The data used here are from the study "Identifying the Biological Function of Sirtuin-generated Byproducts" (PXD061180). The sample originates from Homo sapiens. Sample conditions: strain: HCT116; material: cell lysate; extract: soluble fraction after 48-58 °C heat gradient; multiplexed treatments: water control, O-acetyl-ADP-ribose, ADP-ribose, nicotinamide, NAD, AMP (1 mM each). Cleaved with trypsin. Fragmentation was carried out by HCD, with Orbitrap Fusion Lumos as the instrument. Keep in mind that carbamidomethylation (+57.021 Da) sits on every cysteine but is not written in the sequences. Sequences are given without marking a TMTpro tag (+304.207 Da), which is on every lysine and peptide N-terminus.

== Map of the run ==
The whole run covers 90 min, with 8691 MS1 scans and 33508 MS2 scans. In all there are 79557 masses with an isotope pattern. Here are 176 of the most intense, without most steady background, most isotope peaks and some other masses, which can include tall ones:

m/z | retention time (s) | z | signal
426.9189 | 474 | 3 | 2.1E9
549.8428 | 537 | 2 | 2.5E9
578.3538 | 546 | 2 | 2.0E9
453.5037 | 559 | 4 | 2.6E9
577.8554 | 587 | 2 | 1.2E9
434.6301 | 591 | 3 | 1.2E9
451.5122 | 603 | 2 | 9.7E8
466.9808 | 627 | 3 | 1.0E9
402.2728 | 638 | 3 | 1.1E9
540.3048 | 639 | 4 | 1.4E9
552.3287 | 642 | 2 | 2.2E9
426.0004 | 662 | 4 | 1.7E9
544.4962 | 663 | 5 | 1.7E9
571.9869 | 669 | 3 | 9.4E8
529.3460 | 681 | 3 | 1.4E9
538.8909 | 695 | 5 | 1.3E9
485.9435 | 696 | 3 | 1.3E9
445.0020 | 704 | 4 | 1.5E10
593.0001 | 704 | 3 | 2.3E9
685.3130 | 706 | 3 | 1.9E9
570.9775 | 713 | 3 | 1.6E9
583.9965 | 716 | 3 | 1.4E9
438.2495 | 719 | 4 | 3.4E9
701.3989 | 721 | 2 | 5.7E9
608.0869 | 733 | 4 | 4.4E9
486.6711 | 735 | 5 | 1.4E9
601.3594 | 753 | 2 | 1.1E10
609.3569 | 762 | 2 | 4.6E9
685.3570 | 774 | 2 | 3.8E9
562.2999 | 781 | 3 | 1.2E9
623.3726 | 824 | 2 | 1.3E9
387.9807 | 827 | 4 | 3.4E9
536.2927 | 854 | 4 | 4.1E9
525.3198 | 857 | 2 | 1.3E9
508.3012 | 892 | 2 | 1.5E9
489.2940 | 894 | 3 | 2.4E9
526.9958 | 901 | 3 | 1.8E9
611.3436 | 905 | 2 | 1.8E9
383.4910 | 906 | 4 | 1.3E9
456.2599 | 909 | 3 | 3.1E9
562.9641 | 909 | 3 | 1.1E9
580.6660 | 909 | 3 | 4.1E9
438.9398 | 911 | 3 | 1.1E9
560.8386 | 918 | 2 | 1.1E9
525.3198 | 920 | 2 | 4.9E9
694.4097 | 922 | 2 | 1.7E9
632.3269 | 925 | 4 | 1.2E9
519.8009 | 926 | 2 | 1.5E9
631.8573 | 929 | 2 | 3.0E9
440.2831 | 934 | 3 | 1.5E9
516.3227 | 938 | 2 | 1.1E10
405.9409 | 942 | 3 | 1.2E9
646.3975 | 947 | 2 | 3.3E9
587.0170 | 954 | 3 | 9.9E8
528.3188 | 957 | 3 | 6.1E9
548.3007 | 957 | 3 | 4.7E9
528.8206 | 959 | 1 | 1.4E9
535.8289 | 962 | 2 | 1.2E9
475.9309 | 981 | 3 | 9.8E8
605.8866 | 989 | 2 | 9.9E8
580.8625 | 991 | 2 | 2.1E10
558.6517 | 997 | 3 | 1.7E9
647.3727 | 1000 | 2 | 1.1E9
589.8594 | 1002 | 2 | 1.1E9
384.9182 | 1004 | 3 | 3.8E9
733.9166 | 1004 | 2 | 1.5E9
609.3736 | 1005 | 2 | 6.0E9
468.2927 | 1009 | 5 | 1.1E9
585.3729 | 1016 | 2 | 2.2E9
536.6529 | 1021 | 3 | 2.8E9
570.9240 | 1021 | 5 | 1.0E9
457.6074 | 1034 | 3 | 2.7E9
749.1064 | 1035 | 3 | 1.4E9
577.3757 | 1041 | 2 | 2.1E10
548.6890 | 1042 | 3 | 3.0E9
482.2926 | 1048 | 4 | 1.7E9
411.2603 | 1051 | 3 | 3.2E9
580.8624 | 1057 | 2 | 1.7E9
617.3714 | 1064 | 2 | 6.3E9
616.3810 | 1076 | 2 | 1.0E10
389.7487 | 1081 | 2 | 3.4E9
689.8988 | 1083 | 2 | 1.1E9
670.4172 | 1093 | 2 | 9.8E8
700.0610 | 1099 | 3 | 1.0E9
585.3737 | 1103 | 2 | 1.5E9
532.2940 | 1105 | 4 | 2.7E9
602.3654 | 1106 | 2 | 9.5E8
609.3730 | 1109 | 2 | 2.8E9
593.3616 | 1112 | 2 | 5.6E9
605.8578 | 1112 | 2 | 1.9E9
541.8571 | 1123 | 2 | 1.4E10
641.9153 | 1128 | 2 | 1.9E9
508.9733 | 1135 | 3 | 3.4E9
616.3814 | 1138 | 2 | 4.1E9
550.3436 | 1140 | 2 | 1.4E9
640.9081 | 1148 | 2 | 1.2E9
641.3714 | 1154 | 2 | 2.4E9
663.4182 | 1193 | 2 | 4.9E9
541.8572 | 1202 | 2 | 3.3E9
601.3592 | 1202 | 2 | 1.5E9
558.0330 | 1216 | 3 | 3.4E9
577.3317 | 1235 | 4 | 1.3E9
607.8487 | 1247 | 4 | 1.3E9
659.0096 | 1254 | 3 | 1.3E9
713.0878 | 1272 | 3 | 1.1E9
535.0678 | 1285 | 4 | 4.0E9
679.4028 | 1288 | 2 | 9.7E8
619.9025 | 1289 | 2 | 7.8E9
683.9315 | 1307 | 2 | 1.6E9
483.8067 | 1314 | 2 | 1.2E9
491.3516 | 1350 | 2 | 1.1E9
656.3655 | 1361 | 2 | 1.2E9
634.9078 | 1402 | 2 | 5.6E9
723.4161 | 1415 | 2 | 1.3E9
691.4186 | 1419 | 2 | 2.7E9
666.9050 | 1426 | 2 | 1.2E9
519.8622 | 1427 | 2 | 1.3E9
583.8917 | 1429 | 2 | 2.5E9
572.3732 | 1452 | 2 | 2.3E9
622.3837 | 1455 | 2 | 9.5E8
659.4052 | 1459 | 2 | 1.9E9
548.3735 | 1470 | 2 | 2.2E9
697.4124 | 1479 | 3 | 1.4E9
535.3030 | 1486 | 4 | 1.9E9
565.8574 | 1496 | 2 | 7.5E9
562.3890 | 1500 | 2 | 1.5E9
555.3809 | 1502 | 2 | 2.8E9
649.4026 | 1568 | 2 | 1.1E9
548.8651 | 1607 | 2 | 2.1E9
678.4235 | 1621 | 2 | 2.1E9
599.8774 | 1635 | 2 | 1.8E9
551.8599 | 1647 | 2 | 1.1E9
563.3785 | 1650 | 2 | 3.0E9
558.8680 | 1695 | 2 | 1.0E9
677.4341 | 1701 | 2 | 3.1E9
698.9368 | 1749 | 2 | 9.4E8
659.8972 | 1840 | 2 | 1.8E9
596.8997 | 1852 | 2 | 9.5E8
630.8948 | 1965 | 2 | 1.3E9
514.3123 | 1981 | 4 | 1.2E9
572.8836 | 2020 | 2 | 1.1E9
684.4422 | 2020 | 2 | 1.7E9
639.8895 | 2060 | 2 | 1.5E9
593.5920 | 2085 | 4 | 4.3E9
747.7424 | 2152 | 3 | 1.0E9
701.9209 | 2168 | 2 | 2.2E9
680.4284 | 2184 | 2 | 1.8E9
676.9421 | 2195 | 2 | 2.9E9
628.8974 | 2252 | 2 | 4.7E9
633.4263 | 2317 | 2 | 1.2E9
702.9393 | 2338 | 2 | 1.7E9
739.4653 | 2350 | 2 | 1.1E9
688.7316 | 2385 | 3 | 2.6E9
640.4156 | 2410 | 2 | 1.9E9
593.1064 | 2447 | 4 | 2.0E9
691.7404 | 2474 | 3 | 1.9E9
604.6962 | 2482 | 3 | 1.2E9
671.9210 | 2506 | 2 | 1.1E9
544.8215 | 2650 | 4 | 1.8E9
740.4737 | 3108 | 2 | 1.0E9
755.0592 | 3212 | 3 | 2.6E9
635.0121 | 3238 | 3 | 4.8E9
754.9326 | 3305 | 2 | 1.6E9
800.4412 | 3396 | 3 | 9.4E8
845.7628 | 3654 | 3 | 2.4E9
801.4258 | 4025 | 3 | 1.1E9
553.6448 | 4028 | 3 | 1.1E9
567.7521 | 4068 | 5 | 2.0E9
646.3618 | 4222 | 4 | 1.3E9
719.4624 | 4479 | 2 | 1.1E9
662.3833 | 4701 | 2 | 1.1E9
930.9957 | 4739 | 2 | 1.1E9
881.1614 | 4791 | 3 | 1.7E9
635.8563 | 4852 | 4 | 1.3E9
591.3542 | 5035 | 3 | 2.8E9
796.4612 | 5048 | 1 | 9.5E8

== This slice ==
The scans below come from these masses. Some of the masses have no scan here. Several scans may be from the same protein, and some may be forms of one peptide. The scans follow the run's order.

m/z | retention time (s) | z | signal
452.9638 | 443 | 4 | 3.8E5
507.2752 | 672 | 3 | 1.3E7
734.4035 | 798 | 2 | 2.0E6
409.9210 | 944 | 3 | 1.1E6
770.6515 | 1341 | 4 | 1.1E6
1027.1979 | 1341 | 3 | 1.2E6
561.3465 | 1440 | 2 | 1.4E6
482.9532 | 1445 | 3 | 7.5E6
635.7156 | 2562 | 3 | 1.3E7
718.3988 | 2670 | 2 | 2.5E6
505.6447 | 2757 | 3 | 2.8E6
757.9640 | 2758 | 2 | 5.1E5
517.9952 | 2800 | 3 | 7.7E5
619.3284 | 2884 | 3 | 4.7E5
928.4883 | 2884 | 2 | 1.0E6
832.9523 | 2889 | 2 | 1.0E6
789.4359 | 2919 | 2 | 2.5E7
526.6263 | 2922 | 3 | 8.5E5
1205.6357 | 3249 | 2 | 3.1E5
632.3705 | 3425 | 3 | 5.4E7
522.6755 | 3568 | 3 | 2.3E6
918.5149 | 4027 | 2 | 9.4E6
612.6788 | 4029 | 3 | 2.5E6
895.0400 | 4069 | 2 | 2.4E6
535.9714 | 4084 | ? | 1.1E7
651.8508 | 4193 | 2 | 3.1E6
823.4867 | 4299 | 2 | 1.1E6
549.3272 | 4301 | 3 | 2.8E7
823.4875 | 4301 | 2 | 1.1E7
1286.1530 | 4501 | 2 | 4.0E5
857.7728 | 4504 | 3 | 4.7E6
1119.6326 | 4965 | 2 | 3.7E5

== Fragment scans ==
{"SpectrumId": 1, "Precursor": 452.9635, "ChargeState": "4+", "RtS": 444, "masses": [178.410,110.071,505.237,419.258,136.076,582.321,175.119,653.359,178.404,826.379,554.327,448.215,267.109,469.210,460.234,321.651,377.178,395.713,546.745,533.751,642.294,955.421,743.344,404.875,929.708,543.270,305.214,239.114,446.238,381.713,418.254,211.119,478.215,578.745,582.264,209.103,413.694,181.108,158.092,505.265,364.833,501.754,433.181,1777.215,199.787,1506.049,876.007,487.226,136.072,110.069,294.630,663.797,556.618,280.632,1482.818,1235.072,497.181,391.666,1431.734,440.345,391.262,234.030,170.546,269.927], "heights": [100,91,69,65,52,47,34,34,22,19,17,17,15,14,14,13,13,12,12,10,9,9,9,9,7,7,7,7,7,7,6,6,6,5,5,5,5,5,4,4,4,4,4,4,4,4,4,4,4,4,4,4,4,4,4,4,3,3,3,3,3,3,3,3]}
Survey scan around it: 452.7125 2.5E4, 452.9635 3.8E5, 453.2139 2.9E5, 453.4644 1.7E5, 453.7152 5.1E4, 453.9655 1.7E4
Peak annotations: 175.12 y1 +R; 377.18 y3 +SD; 448.22 y4 +A; 505.24 y5 +G; 642.29 y6 +H; 321.65 y6^2; 743.34 y7 +T; 578.75 y10^2 +HEM(+15.99); 419.26 b1 +N; 582.32 b2 +Y; 653.36 b3 +A; 395.71 b4^2 +H; 460.23 b5^2 +E; 533.75 b6^2 +M(+15.99); 158.09 y1-17; 487.23 y5-18; 826.38 y8-64; 955.42 y9-64; 546.75 y10-64^2; 391.26 a1; 554.33 a2; 181.11 int AH-28; 209.10 int AH; 211.12 int TH-28; 239.11 int TH; 267.11 int HE; 110.07 immonium H; 136.08 immonium Y; 305.21 tag ion
Top candidate: NYAHEM(+15.99)THGASDR
Conf.: confident
Also possible: -
From: Nck-associated protein 1 (NCKAP1, Q9Y2A7)

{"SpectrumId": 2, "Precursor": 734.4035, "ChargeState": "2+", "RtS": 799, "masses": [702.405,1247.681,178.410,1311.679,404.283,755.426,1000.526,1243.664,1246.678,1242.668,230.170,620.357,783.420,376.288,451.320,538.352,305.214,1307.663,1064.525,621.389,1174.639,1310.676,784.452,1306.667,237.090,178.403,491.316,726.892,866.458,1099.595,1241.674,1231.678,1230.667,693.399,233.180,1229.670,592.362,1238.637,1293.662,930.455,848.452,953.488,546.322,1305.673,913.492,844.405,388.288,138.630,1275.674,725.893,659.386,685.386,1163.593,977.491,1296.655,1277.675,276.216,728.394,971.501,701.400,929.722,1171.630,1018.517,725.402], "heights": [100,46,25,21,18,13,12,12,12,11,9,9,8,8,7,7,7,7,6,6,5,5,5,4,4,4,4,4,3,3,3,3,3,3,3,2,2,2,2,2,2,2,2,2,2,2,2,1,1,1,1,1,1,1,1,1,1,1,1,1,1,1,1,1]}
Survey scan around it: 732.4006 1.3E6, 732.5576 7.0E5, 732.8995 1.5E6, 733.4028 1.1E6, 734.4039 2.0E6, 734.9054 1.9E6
Peak annotations: 451.32 y1 +K; 538.35 y2 +S; 685.39 y3 +M(+15.99); 848.45 y4 +Y; 977.49 y5 +E; 1064.53 y6 +S; 404.28 b1 +V; 491.32 b2 +S; 620.36 b3 +E; 783.42 b4 +Y; 930.46 b5 +M(+15.99); 621.39 y3-64; 784.45 y4-64; 913.49 y5-64; 1000.53 y6-64; 866.46 b5-64; 953.49 b6-64; 376.29 a1; 592.36 a3; 755.43 a4; 702.41 p-64^2; 725.40 p-18^2; 725.89 p-17^2; 305.21 tag ion
Top candidate: VSEYM(+15.99)SK
Conf.: confident
Also possible: -
From: Alcohol dehydrogenase class-3 (ADH5, P11766)

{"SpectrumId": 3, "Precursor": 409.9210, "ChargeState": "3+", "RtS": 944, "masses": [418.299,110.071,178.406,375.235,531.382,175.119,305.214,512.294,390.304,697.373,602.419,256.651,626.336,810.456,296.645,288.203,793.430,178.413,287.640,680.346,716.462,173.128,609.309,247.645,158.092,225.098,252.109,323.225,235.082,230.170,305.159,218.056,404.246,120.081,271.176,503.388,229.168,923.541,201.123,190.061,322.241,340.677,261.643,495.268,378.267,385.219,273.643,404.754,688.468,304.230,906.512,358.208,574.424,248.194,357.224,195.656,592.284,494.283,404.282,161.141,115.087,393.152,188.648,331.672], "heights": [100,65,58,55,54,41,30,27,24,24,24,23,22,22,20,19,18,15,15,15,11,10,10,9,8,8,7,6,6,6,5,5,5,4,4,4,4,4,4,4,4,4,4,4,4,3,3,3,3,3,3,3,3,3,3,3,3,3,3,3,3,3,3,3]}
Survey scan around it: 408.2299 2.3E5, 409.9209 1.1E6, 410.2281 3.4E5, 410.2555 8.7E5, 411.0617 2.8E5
Peak annotations: 175.12 y1 +R; 288.20 y2 +L; 375.24 y3 +S; 512.29 y4 +H; 256.65 y4^2; 626.34 y5 +N; 697.37 y6 +A; 810.46 y7 +L; 418.30 b1 +L; 531.38 b2 +L; 602.42 b3 +A; 716.46 b4 +N; 158.09 y1-17; 271.18 y2-17; 357.22 y3-18; 358.21 y3-17; 494.28 y4-18; 495.27 y4-17; 247.65 y4-18^2; 609.31 y5-17; 305.16 y5-17^2; 680.35 y6-17; 340.68 y6-17^2; 793.43 y7-17; 390.30 a1; 503.39 a2; 574.42 a3; 688.47 a4; 404.25 p-17^3; 173.13 int SL-28; 201.12 int SL; 225.10 int HS; 252.11 int NH; 110.07 immonium H; 305.21 tag ion
Top candidate: LLANHSLR
Conf.: confident
Also possible: -
From: Ribonuclease inhibitor (RNH1, P13489)

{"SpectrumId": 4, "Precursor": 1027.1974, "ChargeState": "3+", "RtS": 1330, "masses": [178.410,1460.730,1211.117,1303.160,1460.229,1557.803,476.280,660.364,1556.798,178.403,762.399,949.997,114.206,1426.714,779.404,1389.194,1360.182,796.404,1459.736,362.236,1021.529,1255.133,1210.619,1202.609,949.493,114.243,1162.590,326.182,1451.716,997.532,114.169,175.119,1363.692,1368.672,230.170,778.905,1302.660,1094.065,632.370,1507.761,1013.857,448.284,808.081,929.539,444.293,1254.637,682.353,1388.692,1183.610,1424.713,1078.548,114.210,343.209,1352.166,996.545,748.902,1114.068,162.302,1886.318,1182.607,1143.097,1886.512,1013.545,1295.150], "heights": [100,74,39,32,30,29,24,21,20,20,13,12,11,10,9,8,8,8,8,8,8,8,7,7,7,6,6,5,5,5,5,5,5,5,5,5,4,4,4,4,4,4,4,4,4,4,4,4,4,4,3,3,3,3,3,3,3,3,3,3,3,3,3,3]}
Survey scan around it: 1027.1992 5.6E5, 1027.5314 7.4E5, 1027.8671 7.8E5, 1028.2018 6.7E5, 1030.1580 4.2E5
Peak annotations: 175.12 y1 +R; 343.21 y3 +PA; 796.40 y10; 1556.80 y17; 778.91 y17^2; 949.49 y20^2 +GQR; 1210.62 y26^2; 1302.66 y28^2 +PS; 362.24 b1 +G; 476.28 b2 +N; 660.36 b4 +PS; 996.55 b8; 1182.61 b10 +GE; 762.40 b13^2 +GQR; 326.18 y3-17; 1211.12 b22-17^2; 1360.18 b27-18^2; 448.28 a2; 632.37 a4; 1021.53 p-17^3; 950.00 y20^2 isotope; 1183.61 b10 isotope; 1557.80 y17 isotope
Top candidate: GNPSPPAAGEGQRPPPPLCVPGGGGGAPAR
Conf.: fairly confident
Also possible: -
From: Tetratricopeptide repeat protein 9A (TTC9, Q92623)

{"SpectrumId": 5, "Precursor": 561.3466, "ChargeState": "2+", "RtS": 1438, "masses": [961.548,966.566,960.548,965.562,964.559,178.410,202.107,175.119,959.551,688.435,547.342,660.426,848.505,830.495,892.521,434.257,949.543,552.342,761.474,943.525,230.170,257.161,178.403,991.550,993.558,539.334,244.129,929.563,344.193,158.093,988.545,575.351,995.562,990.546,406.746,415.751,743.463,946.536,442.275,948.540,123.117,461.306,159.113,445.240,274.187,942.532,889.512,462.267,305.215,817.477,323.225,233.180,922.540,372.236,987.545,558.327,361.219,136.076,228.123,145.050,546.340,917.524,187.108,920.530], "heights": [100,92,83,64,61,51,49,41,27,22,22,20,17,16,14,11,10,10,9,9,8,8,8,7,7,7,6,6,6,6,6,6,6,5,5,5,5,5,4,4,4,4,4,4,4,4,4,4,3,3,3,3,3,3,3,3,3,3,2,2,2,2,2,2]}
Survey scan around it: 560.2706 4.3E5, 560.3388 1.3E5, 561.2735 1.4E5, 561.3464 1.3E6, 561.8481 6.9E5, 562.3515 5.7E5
Peak annotations: 175.12 y1 +R; 274.19 y2 +V; 361.22 y3 +S; 462.27 y4 +T; 575.35 y5 +L; 688.44 y6 +L; 434.26 b1 +E; 547.34 b2 +L; 660.43 b3 +L; 761.47 b4 +T; 848.51 b5 +S; 158.09 y1-17; 257.16 y2-17; 344.19 y3-17; 445.24 y4-17; 558.33 y5-17; 743.46 b4-18; 830.50 b5-18; 929.56 b6-18; 552.34 p-18^2; 305.22 tag ion
Top candidate: ELLTSVR
Conf.: confident
Also possible: -
From: Nck-associated protein 1 (NCKAP1, Q9Y2A7)

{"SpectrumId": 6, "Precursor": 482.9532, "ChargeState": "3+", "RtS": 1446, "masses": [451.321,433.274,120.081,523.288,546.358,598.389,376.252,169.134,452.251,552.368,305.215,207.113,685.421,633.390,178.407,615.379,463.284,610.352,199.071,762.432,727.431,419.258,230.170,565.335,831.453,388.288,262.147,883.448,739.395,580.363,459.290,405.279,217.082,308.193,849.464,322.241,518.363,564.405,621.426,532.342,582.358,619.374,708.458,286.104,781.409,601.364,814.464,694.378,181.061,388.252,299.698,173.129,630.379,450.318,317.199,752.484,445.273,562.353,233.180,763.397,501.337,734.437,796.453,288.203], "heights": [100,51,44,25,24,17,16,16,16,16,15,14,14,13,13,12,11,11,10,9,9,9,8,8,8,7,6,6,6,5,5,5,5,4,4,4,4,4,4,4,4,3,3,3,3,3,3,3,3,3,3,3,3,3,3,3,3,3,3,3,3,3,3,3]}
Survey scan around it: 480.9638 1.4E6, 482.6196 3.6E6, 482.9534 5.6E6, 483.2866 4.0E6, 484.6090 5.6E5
Peak annotations: 451.32 y1 +K; 598.39 y2 +F; 299.70 y2^2; 685.42 y3 +S; 814.46 y4 +E; 433.27 b1 +Q; 546.36 b2 +L; 633.39 b3 +S; 762.43 b4 +E; 849.46 b5 +S; 796.45 y4-18; 615.38 b3-18; 831.45 b5-18; 405.28 a1; 518.36 a2; 734.44 a4; 199.07 int SE-18; 217.08 int SE; 120.08 immonium F; 305.22 tag ion
Top candidate: QLSESFK
Conf.: confident
Also possible: -
From: FACT complex subunit SSRP1 (SSRP1, Q08945)

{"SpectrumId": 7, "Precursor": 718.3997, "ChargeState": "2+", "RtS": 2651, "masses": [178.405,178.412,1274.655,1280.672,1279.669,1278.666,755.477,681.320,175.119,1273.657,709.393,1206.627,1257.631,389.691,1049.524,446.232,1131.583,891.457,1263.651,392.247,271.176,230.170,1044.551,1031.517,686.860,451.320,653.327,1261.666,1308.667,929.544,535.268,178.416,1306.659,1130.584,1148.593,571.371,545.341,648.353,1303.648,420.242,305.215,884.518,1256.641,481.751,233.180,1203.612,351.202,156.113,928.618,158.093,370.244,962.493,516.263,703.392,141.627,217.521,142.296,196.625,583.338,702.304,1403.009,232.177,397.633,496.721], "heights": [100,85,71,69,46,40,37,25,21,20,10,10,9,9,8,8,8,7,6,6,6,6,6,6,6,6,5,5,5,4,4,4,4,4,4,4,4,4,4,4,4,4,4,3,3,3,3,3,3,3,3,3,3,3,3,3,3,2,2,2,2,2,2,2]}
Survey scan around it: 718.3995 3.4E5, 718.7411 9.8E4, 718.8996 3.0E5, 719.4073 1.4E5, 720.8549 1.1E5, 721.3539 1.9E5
Peak annotations: 175.12 y1 +R; 545.34 y5; 755.48 y7 +PL; 884.52 y8 +E; 1044.55 y9 +C; 392.25 b1 +S; 681.32 b3 +CE; 891.46 b5 +PL; 962.49 b6 +A; 1049.52 b7 +S; 1148.59 b8 +V; 158.09 y1-17; 271.18 y2-17; 370.24 y3-17; 1031.52 b7-18; 1130.58 b8-18; 653.33 a3; 709.39 p-18^2; 305.22 tag ion
Top candidate: SCEPLASVLR
Conf.: confident
Also possible: -
From: Ribonuclease inhibitor (RNH1, P13489)

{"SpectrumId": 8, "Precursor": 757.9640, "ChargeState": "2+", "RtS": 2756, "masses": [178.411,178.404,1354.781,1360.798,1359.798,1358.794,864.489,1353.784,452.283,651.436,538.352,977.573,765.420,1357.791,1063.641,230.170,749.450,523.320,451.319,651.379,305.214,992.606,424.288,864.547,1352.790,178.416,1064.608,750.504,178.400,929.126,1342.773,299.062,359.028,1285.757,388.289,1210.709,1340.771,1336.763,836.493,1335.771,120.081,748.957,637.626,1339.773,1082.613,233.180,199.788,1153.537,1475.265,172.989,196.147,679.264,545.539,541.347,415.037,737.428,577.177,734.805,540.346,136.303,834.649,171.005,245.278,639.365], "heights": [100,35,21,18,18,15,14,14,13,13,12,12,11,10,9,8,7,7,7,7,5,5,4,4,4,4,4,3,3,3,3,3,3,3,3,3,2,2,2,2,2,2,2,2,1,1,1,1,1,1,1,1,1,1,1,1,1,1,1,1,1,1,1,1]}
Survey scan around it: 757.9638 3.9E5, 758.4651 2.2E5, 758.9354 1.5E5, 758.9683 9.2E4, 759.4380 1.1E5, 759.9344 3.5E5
Peak annotations: 451.32 y1 +K; 538.35 y2 +S; 651.44 y3 +L; 750.50 y4 +V; 864.55 y5 +N; 992.61 y6 +Q; 1063.64 y7 +A; 452.28 b1 +F; 523.32 b2 +A; 651.38 b3 +Q; 765.42 b4 +N; 864.49 b5 +V; 977.57 b6 +L; 1064.61 b7 +S; 424.29 a1; 737.43 a4; 836.49 a5; 748.96 p-18^2; 749.45 p-17^2; 120.08 immonium F; 305.21 tag ion
Top candidate: FAQNVLSK
Conf.: confident
Also possible: -
From: FACT complex subunit SSRP1 (SSRP1, Q08945)

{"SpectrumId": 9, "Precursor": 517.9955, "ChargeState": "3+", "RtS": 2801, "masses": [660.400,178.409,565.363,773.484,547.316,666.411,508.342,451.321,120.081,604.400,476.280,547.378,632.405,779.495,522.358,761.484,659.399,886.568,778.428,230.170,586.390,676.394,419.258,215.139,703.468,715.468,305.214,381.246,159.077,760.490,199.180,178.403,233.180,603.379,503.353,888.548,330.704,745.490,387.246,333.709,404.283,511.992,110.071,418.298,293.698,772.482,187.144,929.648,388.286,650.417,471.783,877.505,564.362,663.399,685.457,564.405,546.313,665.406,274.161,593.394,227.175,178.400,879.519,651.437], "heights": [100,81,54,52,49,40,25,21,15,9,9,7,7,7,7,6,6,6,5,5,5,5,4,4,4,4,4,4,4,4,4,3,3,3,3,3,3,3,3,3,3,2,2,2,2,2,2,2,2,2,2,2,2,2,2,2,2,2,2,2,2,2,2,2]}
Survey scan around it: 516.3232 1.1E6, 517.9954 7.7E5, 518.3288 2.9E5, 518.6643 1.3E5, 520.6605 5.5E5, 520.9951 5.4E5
Peak annotations: 451.32 y1 +K; 508.34 y2 +G; 565.36 y3 +G; 666.41 y4 +T; 333.71 y4^2; 779.50 y5 +L; 419.26 b1 +N; 476.28 b2 +G; 547.32 b3 +A; 660.40 b4 +L; 773.48 b5 +L; 886.57 b6 +L; 761.48 y5-18; 381.25 y5-18^2; 632.41 a4; 745.49 a5; 511.99 p-18^3; 159.08 int TG; 187.14 int LT-28; 199.18 int LL-28; 215.14 int LT; 227.18 int LL; 305.21 tag ion
Top candidate: NGALLLTGGK
Conf.: confident
Also possible: -
From: Peroxisomal ATPase PEX1 (PEX1, O43933)

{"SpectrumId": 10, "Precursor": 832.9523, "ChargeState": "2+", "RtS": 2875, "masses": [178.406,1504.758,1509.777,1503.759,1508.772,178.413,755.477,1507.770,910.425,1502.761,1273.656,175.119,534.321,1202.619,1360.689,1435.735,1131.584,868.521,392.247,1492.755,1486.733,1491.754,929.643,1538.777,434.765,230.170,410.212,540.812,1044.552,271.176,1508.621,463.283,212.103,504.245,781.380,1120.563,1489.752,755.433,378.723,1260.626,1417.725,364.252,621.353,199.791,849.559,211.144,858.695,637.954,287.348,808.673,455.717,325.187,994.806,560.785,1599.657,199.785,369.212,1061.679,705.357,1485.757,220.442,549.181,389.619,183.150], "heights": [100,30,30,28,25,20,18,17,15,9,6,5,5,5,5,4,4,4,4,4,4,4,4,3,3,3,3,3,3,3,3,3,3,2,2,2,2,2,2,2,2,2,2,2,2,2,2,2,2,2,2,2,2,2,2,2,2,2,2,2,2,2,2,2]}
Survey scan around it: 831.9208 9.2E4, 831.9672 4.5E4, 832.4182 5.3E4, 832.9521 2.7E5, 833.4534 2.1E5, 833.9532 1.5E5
Against scan 7, this peptide measures about 229.11 Da heavier. Recurring here: scan 7's b1, y1, y7 and y9. Moved by the same mass: scan 7's b3 to 910.43 (b6 here), b5 to 1120.56 (b8 here).
Peak annotations: 175.12 y1 +R; 755.48 y7; 1044.55 y9 +CE; 1131.58 y10 +S; 1202.62 y11 +A; 1273.66 y12 +A; 392.25 b1 +S; 463.28 b2 +A; 534.32 b3 +A; 621.35 b4 +S; 781.38 b5 +C; 910.43 b6 +E; 1120.56 b8 +PL; 271.18 y2-17; 1260.63 b10-18; 364.25 a1
Top candidate: SAASCEPLASVLR
Conf.: confident
Also possible: -
From: Ribonuclease inhibitor (RNH1, P13489)

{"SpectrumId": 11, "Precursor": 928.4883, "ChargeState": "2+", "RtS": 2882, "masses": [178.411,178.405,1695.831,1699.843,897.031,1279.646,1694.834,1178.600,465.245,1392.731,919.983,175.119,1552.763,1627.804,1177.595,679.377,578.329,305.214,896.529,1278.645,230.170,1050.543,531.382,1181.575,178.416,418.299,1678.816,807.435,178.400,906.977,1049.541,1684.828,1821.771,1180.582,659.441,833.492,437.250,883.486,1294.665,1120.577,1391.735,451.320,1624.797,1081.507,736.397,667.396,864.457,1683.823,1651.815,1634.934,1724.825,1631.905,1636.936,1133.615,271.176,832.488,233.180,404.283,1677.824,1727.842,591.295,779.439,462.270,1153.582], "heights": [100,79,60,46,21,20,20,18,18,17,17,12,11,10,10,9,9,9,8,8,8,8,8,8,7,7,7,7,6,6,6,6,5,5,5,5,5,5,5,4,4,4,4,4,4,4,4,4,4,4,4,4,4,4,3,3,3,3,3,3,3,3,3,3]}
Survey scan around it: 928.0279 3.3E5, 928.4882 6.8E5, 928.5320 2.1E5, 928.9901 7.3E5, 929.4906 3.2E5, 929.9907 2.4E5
Peak annotations: 175.12 y1 +R; 832.49 y8; 1049.54 y10 +GC; 1120.58 y11 +A; 1177.60 y12 +G; 1278.65 y13 +T; 1391.74 y14 +L; 465.25 b1 +C; 578.33 b2 +L; 679.38 b3 +T; 736.40 b4 +G; 807.44 b5 +A; 864.46 b6 +G; 1081.51 b8 +CG; 1180.58 b9 +V; 271.18 y2-17; 437.25 a1; 779.44 a5; 919.98 p-17^2; 305.21 tag ion; 1050.54 y10 isotope
Top candidate: CLTGAGCGVLSSTLR
Conf.: confident
Also possible: -
From: Ribonuclease inhibitor (RNH1, P13489)

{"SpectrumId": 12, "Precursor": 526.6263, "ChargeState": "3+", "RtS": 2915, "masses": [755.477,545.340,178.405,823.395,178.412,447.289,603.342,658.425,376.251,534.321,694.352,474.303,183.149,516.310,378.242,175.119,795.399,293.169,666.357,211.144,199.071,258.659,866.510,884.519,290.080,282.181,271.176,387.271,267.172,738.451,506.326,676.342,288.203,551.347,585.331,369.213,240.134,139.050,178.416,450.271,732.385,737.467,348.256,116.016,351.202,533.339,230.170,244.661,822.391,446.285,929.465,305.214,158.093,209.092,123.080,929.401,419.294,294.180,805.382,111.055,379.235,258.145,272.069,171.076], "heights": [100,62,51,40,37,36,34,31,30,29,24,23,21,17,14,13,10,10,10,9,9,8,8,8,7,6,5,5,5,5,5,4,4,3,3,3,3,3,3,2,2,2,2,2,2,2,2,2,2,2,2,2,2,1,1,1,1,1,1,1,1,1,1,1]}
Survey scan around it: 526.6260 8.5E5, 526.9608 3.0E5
Compared with scan 10, this peptide measures about 87.03 Da lighter. Recurring here: that scan's y1 and y7. Shifted by that mass: that scan's b2 to 376.25 (b1 here), b3 to 447.29 (b2 here), b4 to 534.32 (b3 here), b5 to 694.35 (b4 here), b6 to 823.40 (b5 here).
Peak annotations: 175.12 y1 +R; 288.20 y2 +L; 387.27 y3 +V; 474.30 y4 +S; 545.34 y5 +A; 658.43 y6 +L; 755.48 y7 +P; 378.24 y7^2; 884.52 y8 +E; 376.25 b1 +A; 447.29 b2 +A; 534.32 b3 +S; 694.35 b4 +C; 823.40 b5 +E; 158.09 y1-17; 271.18 y2-17; 737.47 y7-18; 738.45 y7-17; 866.51 y8-18; 516.31 b3-18; 676.34 b4-18; 805.38 b5-18; 348.26 a1; 419.29 a2; 506.33 a3; 666.36 a4; 795.40 a5; 183.15 int PL-28; 211.14 int PL; 240.13 int ASV-18; 258.15 int ASV; 272.07 int CE-18; 282.18 int PLA; 290.08 int CE; 369.21 int PLAS; 305.21 tag ion
Top candidate: AASCEPLASVLR
Conf.: confident
Also possible: -
From: Ribonuclease inhibitor (RNH1, P13489)

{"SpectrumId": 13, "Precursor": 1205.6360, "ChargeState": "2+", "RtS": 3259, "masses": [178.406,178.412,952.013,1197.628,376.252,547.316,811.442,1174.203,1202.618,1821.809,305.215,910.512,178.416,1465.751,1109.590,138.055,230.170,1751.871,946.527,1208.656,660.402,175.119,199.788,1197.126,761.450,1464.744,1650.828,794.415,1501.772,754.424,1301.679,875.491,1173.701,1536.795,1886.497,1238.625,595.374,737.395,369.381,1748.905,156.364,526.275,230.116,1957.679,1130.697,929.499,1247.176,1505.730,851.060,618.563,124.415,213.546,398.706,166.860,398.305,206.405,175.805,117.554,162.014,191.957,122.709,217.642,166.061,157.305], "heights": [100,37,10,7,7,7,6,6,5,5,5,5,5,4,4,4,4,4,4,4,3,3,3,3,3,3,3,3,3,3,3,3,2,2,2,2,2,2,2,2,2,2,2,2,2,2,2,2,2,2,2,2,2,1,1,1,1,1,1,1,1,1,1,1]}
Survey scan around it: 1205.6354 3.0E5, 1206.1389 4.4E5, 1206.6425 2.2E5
Peak annotations: 175.12 y1 +R; 754.42 y8; 811.44 y9 +G; 910.51 y10 +V; 1202.62 y12 +YE; 1301.68 y13 +V; 1464.74 y14 +Y; 376.25 b1 +A; 547.32 b3 +GN; 660.40 b4 +L; 761.45 b5 +T; 875.49 b6 +N; 946.53 b7 +A; 1109.59 b8 +Y; 1208.66 b9 +V; 737.40 y8-17; 794.42 y9-17; 929.50 b7-17; 1197.13 p-17^2; 305.22 tag ion; 1197.63 p-17^2 isotope; 1465.75 y14 isotope
Top candidate: AGNLTNAYVYEVGPGPGGITR
Conf.: confident
Also possible: -
From: Dimethyladenosine transferase 1, mitochondrial (TFB1M, Q8WVM0)

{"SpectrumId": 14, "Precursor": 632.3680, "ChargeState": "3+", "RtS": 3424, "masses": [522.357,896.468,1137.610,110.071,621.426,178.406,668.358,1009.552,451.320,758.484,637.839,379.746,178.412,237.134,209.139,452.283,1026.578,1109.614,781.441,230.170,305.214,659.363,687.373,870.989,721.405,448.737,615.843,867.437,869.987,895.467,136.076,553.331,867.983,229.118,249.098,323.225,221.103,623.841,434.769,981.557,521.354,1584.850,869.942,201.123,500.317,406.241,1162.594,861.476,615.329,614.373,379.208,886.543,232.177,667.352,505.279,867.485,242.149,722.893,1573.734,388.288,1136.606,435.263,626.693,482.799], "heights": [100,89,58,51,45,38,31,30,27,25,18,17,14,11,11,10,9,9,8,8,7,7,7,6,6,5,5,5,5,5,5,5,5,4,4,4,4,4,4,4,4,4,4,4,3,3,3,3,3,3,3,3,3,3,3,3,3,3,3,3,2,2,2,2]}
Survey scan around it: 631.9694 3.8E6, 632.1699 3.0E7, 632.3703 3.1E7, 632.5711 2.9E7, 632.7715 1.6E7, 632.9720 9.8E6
Peak annotations: 451.32 y1 +K; 522.36 y2 +A; 621.43 y3 +V; 758.48 y4 +H; 379.75 y4^2; 886.54 y5 +Q; 500.32 y6^2 +L; 614.37 y8^2 +LD; 452.28 b1 +F; 553.33 b2 +T; 668.36 b3 +D; 781.44 b4 +L; 896.47 b5 +D; 1009.55 b6 +L; 1137.61 b7 +Q; 637.84 b8^2 +H; 687.37 b9^2 +V; 722.89 b10^2 +A; 435.26 y5-17^2; 981.56 a6; 1109.61 a7; 626.69 p-17^3; 201.12 int DL-28; 209.14 int HV-28; 229.12 int DL; 237.13 int HV; 242.15 int LQ; 379.21 int LQH; 110.07 immonium H; 305.21 tag ion
Top candidate: FTDLDLQHVAK
Conf.: confident
Also possible: -
From: Peroxisomal ATPase PEX1 (PEX1, O43933)

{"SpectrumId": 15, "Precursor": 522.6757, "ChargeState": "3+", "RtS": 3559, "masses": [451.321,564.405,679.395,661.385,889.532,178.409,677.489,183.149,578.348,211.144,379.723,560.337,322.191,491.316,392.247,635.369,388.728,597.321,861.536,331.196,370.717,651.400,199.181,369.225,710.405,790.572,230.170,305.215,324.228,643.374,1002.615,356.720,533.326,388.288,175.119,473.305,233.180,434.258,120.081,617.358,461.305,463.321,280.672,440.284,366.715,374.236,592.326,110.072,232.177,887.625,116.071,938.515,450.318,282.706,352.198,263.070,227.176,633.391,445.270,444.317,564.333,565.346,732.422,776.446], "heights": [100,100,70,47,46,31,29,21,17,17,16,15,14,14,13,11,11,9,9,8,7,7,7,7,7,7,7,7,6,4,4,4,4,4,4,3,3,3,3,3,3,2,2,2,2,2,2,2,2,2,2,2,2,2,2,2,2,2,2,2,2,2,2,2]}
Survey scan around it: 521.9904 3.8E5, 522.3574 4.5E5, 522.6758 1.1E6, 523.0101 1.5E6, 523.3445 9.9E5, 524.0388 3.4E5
Peak annotations: 451.32 y1 +K; 564.41 y2 +I; 282.71 y2^2; 677.49 y3 +I; 790.57 y4 +L; 887.63 y5 +P; 444.32 y5^2; 392.25 b1 +S; 491.32 b2 +V; 578.35 b3 +S; 679.40 b4 +T; 776.45 b5 +P; 889.53 b6 +L; 1002.62 b7 +I; 473.31 b2-18; 560.34 b3-18; 661.39 b4-18; 463.32 a2; 651.40 a4; 861.54 a6; 183.15 int PL-28; 199.18 int LI-28; 211.14 int PL; 227.18 int LI; 324.23 int PLI; 305.22 tag ion
Top candidate: SVSTPLIIK
Conf.: confident
Also possible: -
From: Dimethyladenosine transferase 1, mitochondrial (TFB1M, Q8WVM0)

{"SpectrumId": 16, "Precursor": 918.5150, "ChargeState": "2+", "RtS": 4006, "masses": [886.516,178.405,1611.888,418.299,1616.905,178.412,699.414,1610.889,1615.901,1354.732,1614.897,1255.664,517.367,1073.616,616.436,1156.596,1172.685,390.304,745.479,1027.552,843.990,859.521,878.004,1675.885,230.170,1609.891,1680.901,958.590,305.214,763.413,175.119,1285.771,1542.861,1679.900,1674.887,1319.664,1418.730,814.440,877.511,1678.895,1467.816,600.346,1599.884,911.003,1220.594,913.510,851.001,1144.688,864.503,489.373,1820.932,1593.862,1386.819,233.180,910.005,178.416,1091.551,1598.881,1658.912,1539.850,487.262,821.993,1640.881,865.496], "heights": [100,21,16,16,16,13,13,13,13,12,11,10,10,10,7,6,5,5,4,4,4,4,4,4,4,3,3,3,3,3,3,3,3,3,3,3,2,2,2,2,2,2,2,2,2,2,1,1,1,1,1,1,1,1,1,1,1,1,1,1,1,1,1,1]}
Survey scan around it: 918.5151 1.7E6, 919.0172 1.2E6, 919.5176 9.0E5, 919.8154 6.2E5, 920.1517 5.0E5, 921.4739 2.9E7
Peak annotations: 175.12 y1 +R; 763.41 y6; 1091.55 y9 +NVD; 1220.59 y10 +E; 1319.66 y11 +V; 1418.73 y12 +V; 418.30 b1 +L; 517.37 b2 +V; 616.44 b3 +V; 745.48 b4 +E; 859.52 b5 +N; 958.59 b6 +V; 1073.62 b7 +D; 1172.69 b8 +V; 1285.77 b9 +L; 1386.82 b10 +T; 487.26 y4-64; 600.35 y5-64; 699.41 y6-64; 814.44 y7-64; 913.51 y8-64; 1027.55 y9-64; 1156.60 y10-64; 1255.66 y11-64; 1354.73 y12-64; 390.30 a1; 489.37 a2; 1144.69 a8; 886.52 p-64^2; 910.01 p-17^2; 305.21 tag ion
Top candidate: LVVENVDVLTQM(+15.99)R
Conf.: confident
Also possible: -
From: Nck-associated protein 1 (NCKAP1, Q9Y2A7)

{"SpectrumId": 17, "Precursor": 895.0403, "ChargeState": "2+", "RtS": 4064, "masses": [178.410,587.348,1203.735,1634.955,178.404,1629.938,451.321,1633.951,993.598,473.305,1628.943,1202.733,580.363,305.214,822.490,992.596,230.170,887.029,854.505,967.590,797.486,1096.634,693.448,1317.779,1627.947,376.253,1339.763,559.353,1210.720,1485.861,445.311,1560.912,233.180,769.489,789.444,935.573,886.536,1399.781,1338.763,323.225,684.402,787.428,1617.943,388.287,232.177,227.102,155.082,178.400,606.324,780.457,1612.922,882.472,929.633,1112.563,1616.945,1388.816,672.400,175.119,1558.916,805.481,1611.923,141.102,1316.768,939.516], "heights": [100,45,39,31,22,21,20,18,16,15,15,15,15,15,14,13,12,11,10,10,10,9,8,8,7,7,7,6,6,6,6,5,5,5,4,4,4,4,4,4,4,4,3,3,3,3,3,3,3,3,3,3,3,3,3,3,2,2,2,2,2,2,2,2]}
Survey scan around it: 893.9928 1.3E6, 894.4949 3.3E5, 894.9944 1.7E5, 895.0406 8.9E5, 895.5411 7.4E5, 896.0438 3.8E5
Peak annotations: 451.32 y1 +K; 580.36 y2 +E; 693.45 y3 +I; 822.49 y4 +E; 935.57 y5 +I; 992.60 y6 +G; 1202.73 y8 +PL; 1316.77 y9 +N; 473.31 b2 +PA; 587.35 b3 +N; 684.40 b4 +P; 797.49 b5 +L; 854.51 b6 +G; 967.59 b7 +I; 1096.63 b8 +E; 1338.76 b10 +IE; 780.46 b5-17; 445.31 a2; 559.35 a3; 769.49 a5; 886.54 p-17^2; 305.21 tag ion; 993.60 y6 isotope
Top candidate: PANPLGIEIEK
Conf.: confident
Also possible: -
From: Exocyst complex component 2 (EXOC2, Q96KP1)

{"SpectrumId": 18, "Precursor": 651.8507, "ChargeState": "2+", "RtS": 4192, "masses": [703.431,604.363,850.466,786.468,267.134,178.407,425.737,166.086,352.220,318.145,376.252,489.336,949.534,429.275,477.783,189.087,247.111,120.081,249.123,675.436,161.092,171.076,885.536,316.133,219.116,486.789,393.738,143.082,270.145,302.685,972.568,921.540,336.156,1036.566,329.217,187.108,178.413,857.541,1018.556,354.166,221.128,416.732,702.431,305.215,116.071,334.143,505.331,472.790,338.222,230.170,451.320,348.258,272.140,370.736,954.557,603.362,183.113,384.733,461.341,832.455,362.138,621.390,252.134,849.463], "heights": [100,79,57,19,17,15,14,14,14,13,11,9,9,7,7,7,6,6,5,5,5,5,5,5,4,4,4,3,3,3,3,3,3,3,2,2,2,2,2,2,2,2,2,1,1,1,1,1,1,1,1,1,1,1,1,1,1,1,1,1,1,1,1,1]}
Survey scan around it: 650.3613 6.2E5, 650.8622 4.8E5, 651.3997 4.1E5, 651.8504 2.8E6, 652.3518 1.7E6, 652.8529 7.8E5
Peak annotations: 166.09 y1 +F; 267.13 y2 +T; 354.17 y3 +S; 376.25 b1 +A; 489.34 b2 +L; 604.36 b3 +D; 703.43 b4 +V; 850.47 b5 +M(+15.99); 949.53 b6 +V; 1036.57 b7 +S; 249.12 y2-18; 336.16 y3-18; 786.47 b5-64; 832.46 b5-18; 885.54 b6-64; 972.57 b7-64; 1018.56 b7-18; 348.26 a1; 461.34 a2; 675.44 a4; 921.54 a6; 161.09 int ST-28; 171.08 int ST-18; 187.11 int VS; 189.09 int ST; 219.12 int VM(+15.99)-28; 247.11 int VM(+15.99); 316.13 int M(+15.99)VS-18; 334.14 int M(+15.99)VS; 362.14 int DVM(+15.99); 120.08 immonium F; 305.22 tag ion
Top candidate: ALDVM(+15.99)VSTF
Conf.: confident
Also possible: -
From: Protein S100-A4 (S100A4, P26447)

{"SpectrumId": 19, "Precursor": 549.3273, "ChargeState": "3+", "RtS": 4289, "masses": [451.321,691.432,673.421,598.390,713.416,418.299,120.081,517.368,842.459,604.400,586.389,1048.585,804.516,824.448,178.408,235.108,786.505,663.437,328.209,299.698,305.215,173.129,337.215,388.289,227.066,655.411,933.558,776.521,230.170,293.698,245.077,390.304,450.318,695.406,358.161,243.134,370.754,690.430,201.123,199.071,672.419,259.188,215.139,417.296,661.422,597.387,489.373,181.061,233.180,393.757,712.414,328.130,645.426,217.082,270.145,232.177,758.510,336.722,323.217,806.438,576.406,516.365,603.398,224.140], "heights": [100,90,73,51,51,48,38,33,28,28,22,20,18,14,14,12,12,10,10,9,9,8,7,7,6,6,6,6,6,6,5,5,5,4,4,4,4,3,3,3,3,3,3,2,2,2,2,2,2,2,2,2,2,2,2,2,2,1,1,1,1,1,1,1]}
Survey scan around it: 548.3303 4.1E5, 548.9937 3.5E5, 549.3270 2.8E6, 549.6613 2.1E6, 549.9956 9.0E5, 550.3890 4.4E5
Peak annotations: 451.32 y1 +K; 598.39 y2 +F; 299.70 y2^2; 713.42 y3 +D; 842.46 y4 +E; 418.30 b1 +L; 517.37 b2 +V; 604.40 b3 +S; 691.43 b4 +S; 804.52 b5 +I; 933.56 b6 +E; 1048.59 b7 +D; 695.41 y3-18; 824.45 y4-18; 586.39 b3-18; 673.42 b4-18; 786.51 b5-18; 390.30 a1; 489.37 a2; 576.41 a3; 663.44 a4; 776.52 a5; 173.13 int SI-28; 201.12 int SI; 215.14 int IE-28; 217.08 int ED-28; 227.07 int ED-18; 243.13 int IE; 245.08 int ED; 358.16 int IED; 120.08 immonium F; 305.22 tag ion
Top candidate: LVSSIEDFK
Conf.: confident
Also possible: -
From: Nck-associated protein 1 (NCKAP1, Q9Y2A7)

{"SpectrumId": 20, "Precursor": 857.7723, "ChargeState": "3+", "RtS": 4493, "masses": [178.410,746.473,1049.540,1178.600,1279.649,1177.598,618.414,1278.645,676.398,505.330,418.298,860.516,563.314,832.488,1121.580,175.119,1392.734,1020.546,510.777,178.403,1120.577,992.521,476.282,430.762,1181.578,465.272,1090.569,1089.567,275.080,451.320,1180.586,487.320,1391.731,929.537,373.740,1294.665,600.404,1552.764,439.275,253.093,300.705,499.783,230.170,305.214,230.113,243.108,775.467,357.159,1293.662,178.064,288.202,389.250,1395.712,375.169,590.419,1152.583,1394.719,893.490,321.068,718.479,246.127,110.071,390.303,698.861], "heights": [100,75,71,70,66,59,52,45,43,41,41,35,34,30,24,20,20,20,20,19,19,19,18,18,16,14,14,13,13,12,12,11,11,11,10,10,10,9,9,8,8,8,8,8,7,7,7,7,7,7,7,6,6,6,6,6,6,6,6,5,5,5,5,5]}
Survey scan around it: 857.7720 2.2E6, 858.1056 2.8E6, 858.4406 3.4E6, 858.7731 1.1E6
Compared with scan 11, the neutral mass is about 715.33 Da heavier. Shared peaks include that scan's y1, y8, y10, y11, y12, y13 and y14. Moved by the same mass: scan 11's b1 to 1180.59 (b7 here), b2 to 1293.66 (b8 here), b3 to 1394.72 (b9 here).
Peak annotations: 175.12 y1 +R; 288.20 y2 +L; 389.25 y3 +T; 476.28 y4 +S; 563.31 y5 +S; 676.40 y6 +L; 775.47 y7 +V; 832.49 y8 +G; 992.52 y9 +C; 1049.54 y10 +G; 1120.58 y11 +A; 1177.60 y12 +G; 1278.65 y13 +T; 1391.73 y14 +L; 418.30 b1 +L; 505.33 b2 +S; 618.41 b3 +L; 746.47 b4 +Q; 860.52 b5 +N; 1020.55 b6 +C; 1180.59 b7 +C; 1293.66 b8 +L; 1394.72 b9 +T; 487.32 b2-18; 600.40 b3-18; 390.30 a1; 590.42 a3; 718.48 a4; 1152.58 a7; 230.11 int TGA; 243.11 int QN; 275.08 int NC; 321.07 int CC; 357.16 int CLT-18; 375.17 int CLT; 305.21 tag ion; 1121.58 y11 isotope; 1178.60 y12 isotope; 1279.65 y13 isotope; 1294.67 b8 isotope; 1395.71 b9 isotope
Top candidate: LSLQNCCLTGAGCGVLSSTLR
Conf.: confident
Also possible: -
From: Ribonuclease inhibitor (RNH1, P13489)

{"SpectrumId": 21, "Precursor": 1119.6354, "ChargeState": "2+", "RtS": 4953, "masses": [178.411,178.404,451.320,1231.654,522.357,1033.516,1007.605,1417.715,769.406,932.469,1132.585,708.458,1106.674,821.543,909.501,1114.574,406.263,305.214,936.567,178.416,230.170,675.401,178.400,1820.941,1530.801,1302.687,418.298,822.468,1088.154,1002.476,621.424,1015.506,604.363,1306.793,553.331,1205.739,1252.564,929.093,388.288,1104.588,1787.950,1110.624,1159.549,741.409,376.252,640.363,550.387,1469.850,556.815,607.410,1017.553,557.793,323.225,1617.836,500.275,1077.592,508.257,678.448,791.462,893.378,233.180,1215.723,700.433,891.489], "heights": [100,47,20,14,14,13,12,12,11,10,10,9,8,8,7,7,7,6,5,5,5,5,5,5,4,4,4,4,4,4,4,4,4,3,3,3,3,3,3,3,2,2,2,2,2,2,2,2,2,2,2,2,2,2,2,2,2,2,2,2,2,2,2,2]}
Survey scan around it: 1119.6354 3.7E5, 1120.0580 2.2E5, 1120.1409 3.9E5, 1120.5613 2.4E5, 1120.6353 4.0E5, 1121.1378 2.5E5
Peak annotations: 451.32 y1 +K; 522.36 y2 +A; 621.42 y3 +V; 708.46 y4 +S; 821.54 y5 +I; 936.57 y6 +D; 1007.61 y7 +A; 1106.67 y8 +V; 1205.74 y9 +V; 1306.79 y10 +T; 1469.85 y11 +Y; 406.26 b1 +T; 553.33 b2 +F; 640.36 b3 +S; 769.41 b4 +E; 932.47 b5 +Y; 1033.52 b6 +T; 1132.59 b7 +V; 1231.65 b8 +V; 1302.69 b9 +A; 1417.72 b10 +D; 1530.80 b11 +I; 1617.84 b12 +S; 1787.95 b14 +VA; 1015.51 b6-18; 1114.57 b7-18; 741.41 a4; 1104.59 a7; 1110.62 p-18^2; 305.21 tag ion
Top candidate: TFSEYTVVADISVAK
Conf.: confident
Also possible: -
From: Alcohol dehydrogenase class-3 (ADH5, P11766)

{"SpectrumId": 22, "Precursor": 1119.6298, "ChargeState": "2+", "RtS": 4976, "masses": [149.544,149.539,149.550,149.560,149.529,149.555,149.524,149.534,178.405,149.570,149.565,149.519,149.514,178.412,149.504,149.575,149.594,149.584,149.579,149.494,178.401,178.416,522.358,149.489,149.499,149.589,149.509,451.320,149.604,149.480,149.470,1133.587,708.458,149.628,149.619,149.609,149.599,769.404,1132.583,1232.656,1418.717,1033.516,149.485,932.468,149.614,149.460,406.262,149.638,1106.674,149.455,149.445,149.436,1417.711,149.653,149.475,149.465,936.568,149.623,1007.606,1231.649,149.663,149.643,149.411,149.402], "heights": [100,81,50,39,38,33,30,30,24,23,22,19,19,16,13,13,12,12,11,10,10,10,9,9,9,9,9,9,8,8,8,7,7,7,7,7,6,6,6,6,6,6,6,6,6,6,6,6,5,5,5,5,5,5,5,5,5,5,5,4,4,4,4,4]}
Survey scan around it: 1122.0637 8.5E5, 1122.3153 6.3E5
Same precursor as scan 21 and at about the same time. The peaks in common include that scan's b8, b10, y1, y2, y4, y6, y7 and y8.
Peak annotations: 451.32 y1 +K; 522.36 y2 +A; 708.46 y4 +SV; 936.57 y6 +DI; 1007.61 y7 +A; 1106.67 y8 +V; 406.26 b1 +T; 769.40 b4 +FSE; 932.47 b5 +Y; 1033.52 b6 +T; 1132.58 b7 +V; 1231.65 b8 +V; 1417.71 b10 +AD; 1133.59 b7 isotope; 1232.66 b8 isotope; 1418.72 b10 isotope
Top candidate: TFSEYTVVADISVAK
Conf.: fairly confident
Also possible: -
From: Alcohol dehydrogenase class-3 (ADH5, P11766)

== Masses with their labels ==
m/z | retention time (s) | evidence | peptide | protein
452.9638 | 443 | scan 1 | NYAHEM(+15.99)THGASDR | NCKAP1
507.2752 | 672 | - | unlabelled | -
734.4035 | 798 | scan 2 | VSEYM(+15.99)SK | ADH5
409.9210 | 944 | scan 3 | LLANHSLR | RNH1
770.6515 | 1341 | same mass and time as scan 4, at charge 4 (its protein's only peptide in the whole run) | GNPSPPAAGEGQRPPPPLCVPGGGGGAPAR | TTC9 (rests on one peptide)
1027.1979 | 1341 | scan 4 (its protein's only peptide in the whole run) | GNPSPPAAGEGQRPPPPLCVPGGGGGAPAR | TTC9 (rests on one peptide)
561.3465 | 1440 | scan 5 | ELLTSVR | NCKAP1
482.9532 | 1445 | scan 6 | QLSESFK | SSRP1
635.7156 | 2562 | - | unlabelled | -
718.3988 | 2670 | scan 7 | SCEPLASVLR | RNH1
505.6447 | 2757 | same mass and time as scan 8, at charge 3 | FAQNVLSK | SSRP1
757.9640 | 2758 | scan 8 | FAQNVLSK | SSRP1
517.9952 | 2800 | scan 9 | NGALLLTGGK | PEX1
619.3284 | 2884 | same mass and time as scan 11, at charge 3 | CLTGAGCGVLSSTLR | RNH1
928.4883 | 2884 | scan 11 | CLTGAGCGVLSSTLR | RNH1
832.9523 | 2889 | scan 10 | SAASCEPLASVLR | RNH1
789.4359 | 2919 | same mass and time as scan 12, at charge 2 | AASCEPLASVLR | RNH1
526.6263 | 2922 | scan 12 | AASCEPLASVLR | RNH1
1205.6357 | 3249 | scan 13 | AGNLTNAYVYEVGPGPGGITR | TFB1M
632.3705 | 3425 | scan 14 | FTDLDLQHVAK | PEX1
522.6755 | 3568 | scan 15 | SVSTPLIIK | TFB1M
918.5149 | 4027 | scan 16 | LVVENVDVLTQM(+15.99)R | NCKAP1
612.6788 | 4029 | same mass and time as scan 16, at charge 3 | LVVENVDVLTQM(+15.99)R | NCKAP1
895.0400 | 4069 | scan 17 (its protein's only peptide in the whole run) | PANPLGIEIEK | EXOC2 (rests on one peptide)
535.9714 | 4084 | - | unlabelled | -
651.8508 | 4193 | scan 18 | ALDVM(+15.99)VSTF | S100A4
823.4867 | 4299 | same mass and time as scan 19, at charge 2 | LVSSIEDFK | NCKAP1
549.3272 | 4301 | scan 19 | LVSSIEDFK | NCKAP1
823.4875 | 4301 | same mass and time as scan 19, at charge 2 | LVSSIEDFK | NCKAP1
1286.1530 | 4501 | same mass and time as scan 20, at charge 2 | LSLQNCCLTGAGCGVLSSTLR | RNH1
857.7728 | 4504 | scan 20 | LSLQNCCLTGAGCGVLSSTLR | RNH1
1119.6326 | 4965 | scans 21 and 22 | TFSEYTVVADISVAK | ADH5

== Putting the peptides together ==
- Scans 1, 5, 16 and 19: 4 peptides of Nck-associated protein 1 (NCKAP1, Q9Y2A7). These scans cover residues 161-173, 738-744, 869-881 and 935-943 of its 1128 residues.
- Scans 2, 21 and 22: 2 peptides of Alcohol dehydrogenase class-3 (ADH5, P11766). These scans cover residues 145-159 and 332-338 of its 374 residues.
- Scans 3, 7, 10, 11, 12 and 20: 6 peptides of Ribonuclease inhibitor (RNH1, P13489). These scans cover residues 90-110, 155-167 and 394-401 of its 461 residues.
- Scans 6 and 8: 2 peptides of FACT complex subunit SSRP1 (SSRP1, Q08945). These scans cover residues 181-188 and 655-661 of its 709 residues.
- Scans 9 and 14: 2 peptides of Peroxisomal ATPase PEX1 (PEX1, O43933). These scans cover residues 592-601 and 764-774 of its 1283 residues.
- Scans 13 and 15: 2 peptides of Dimethyladenosine transferase 1, mitochondrial (TFB1M, Q8WVM0). These scans cover residues 51-71 and 145-153 of its 346 residues.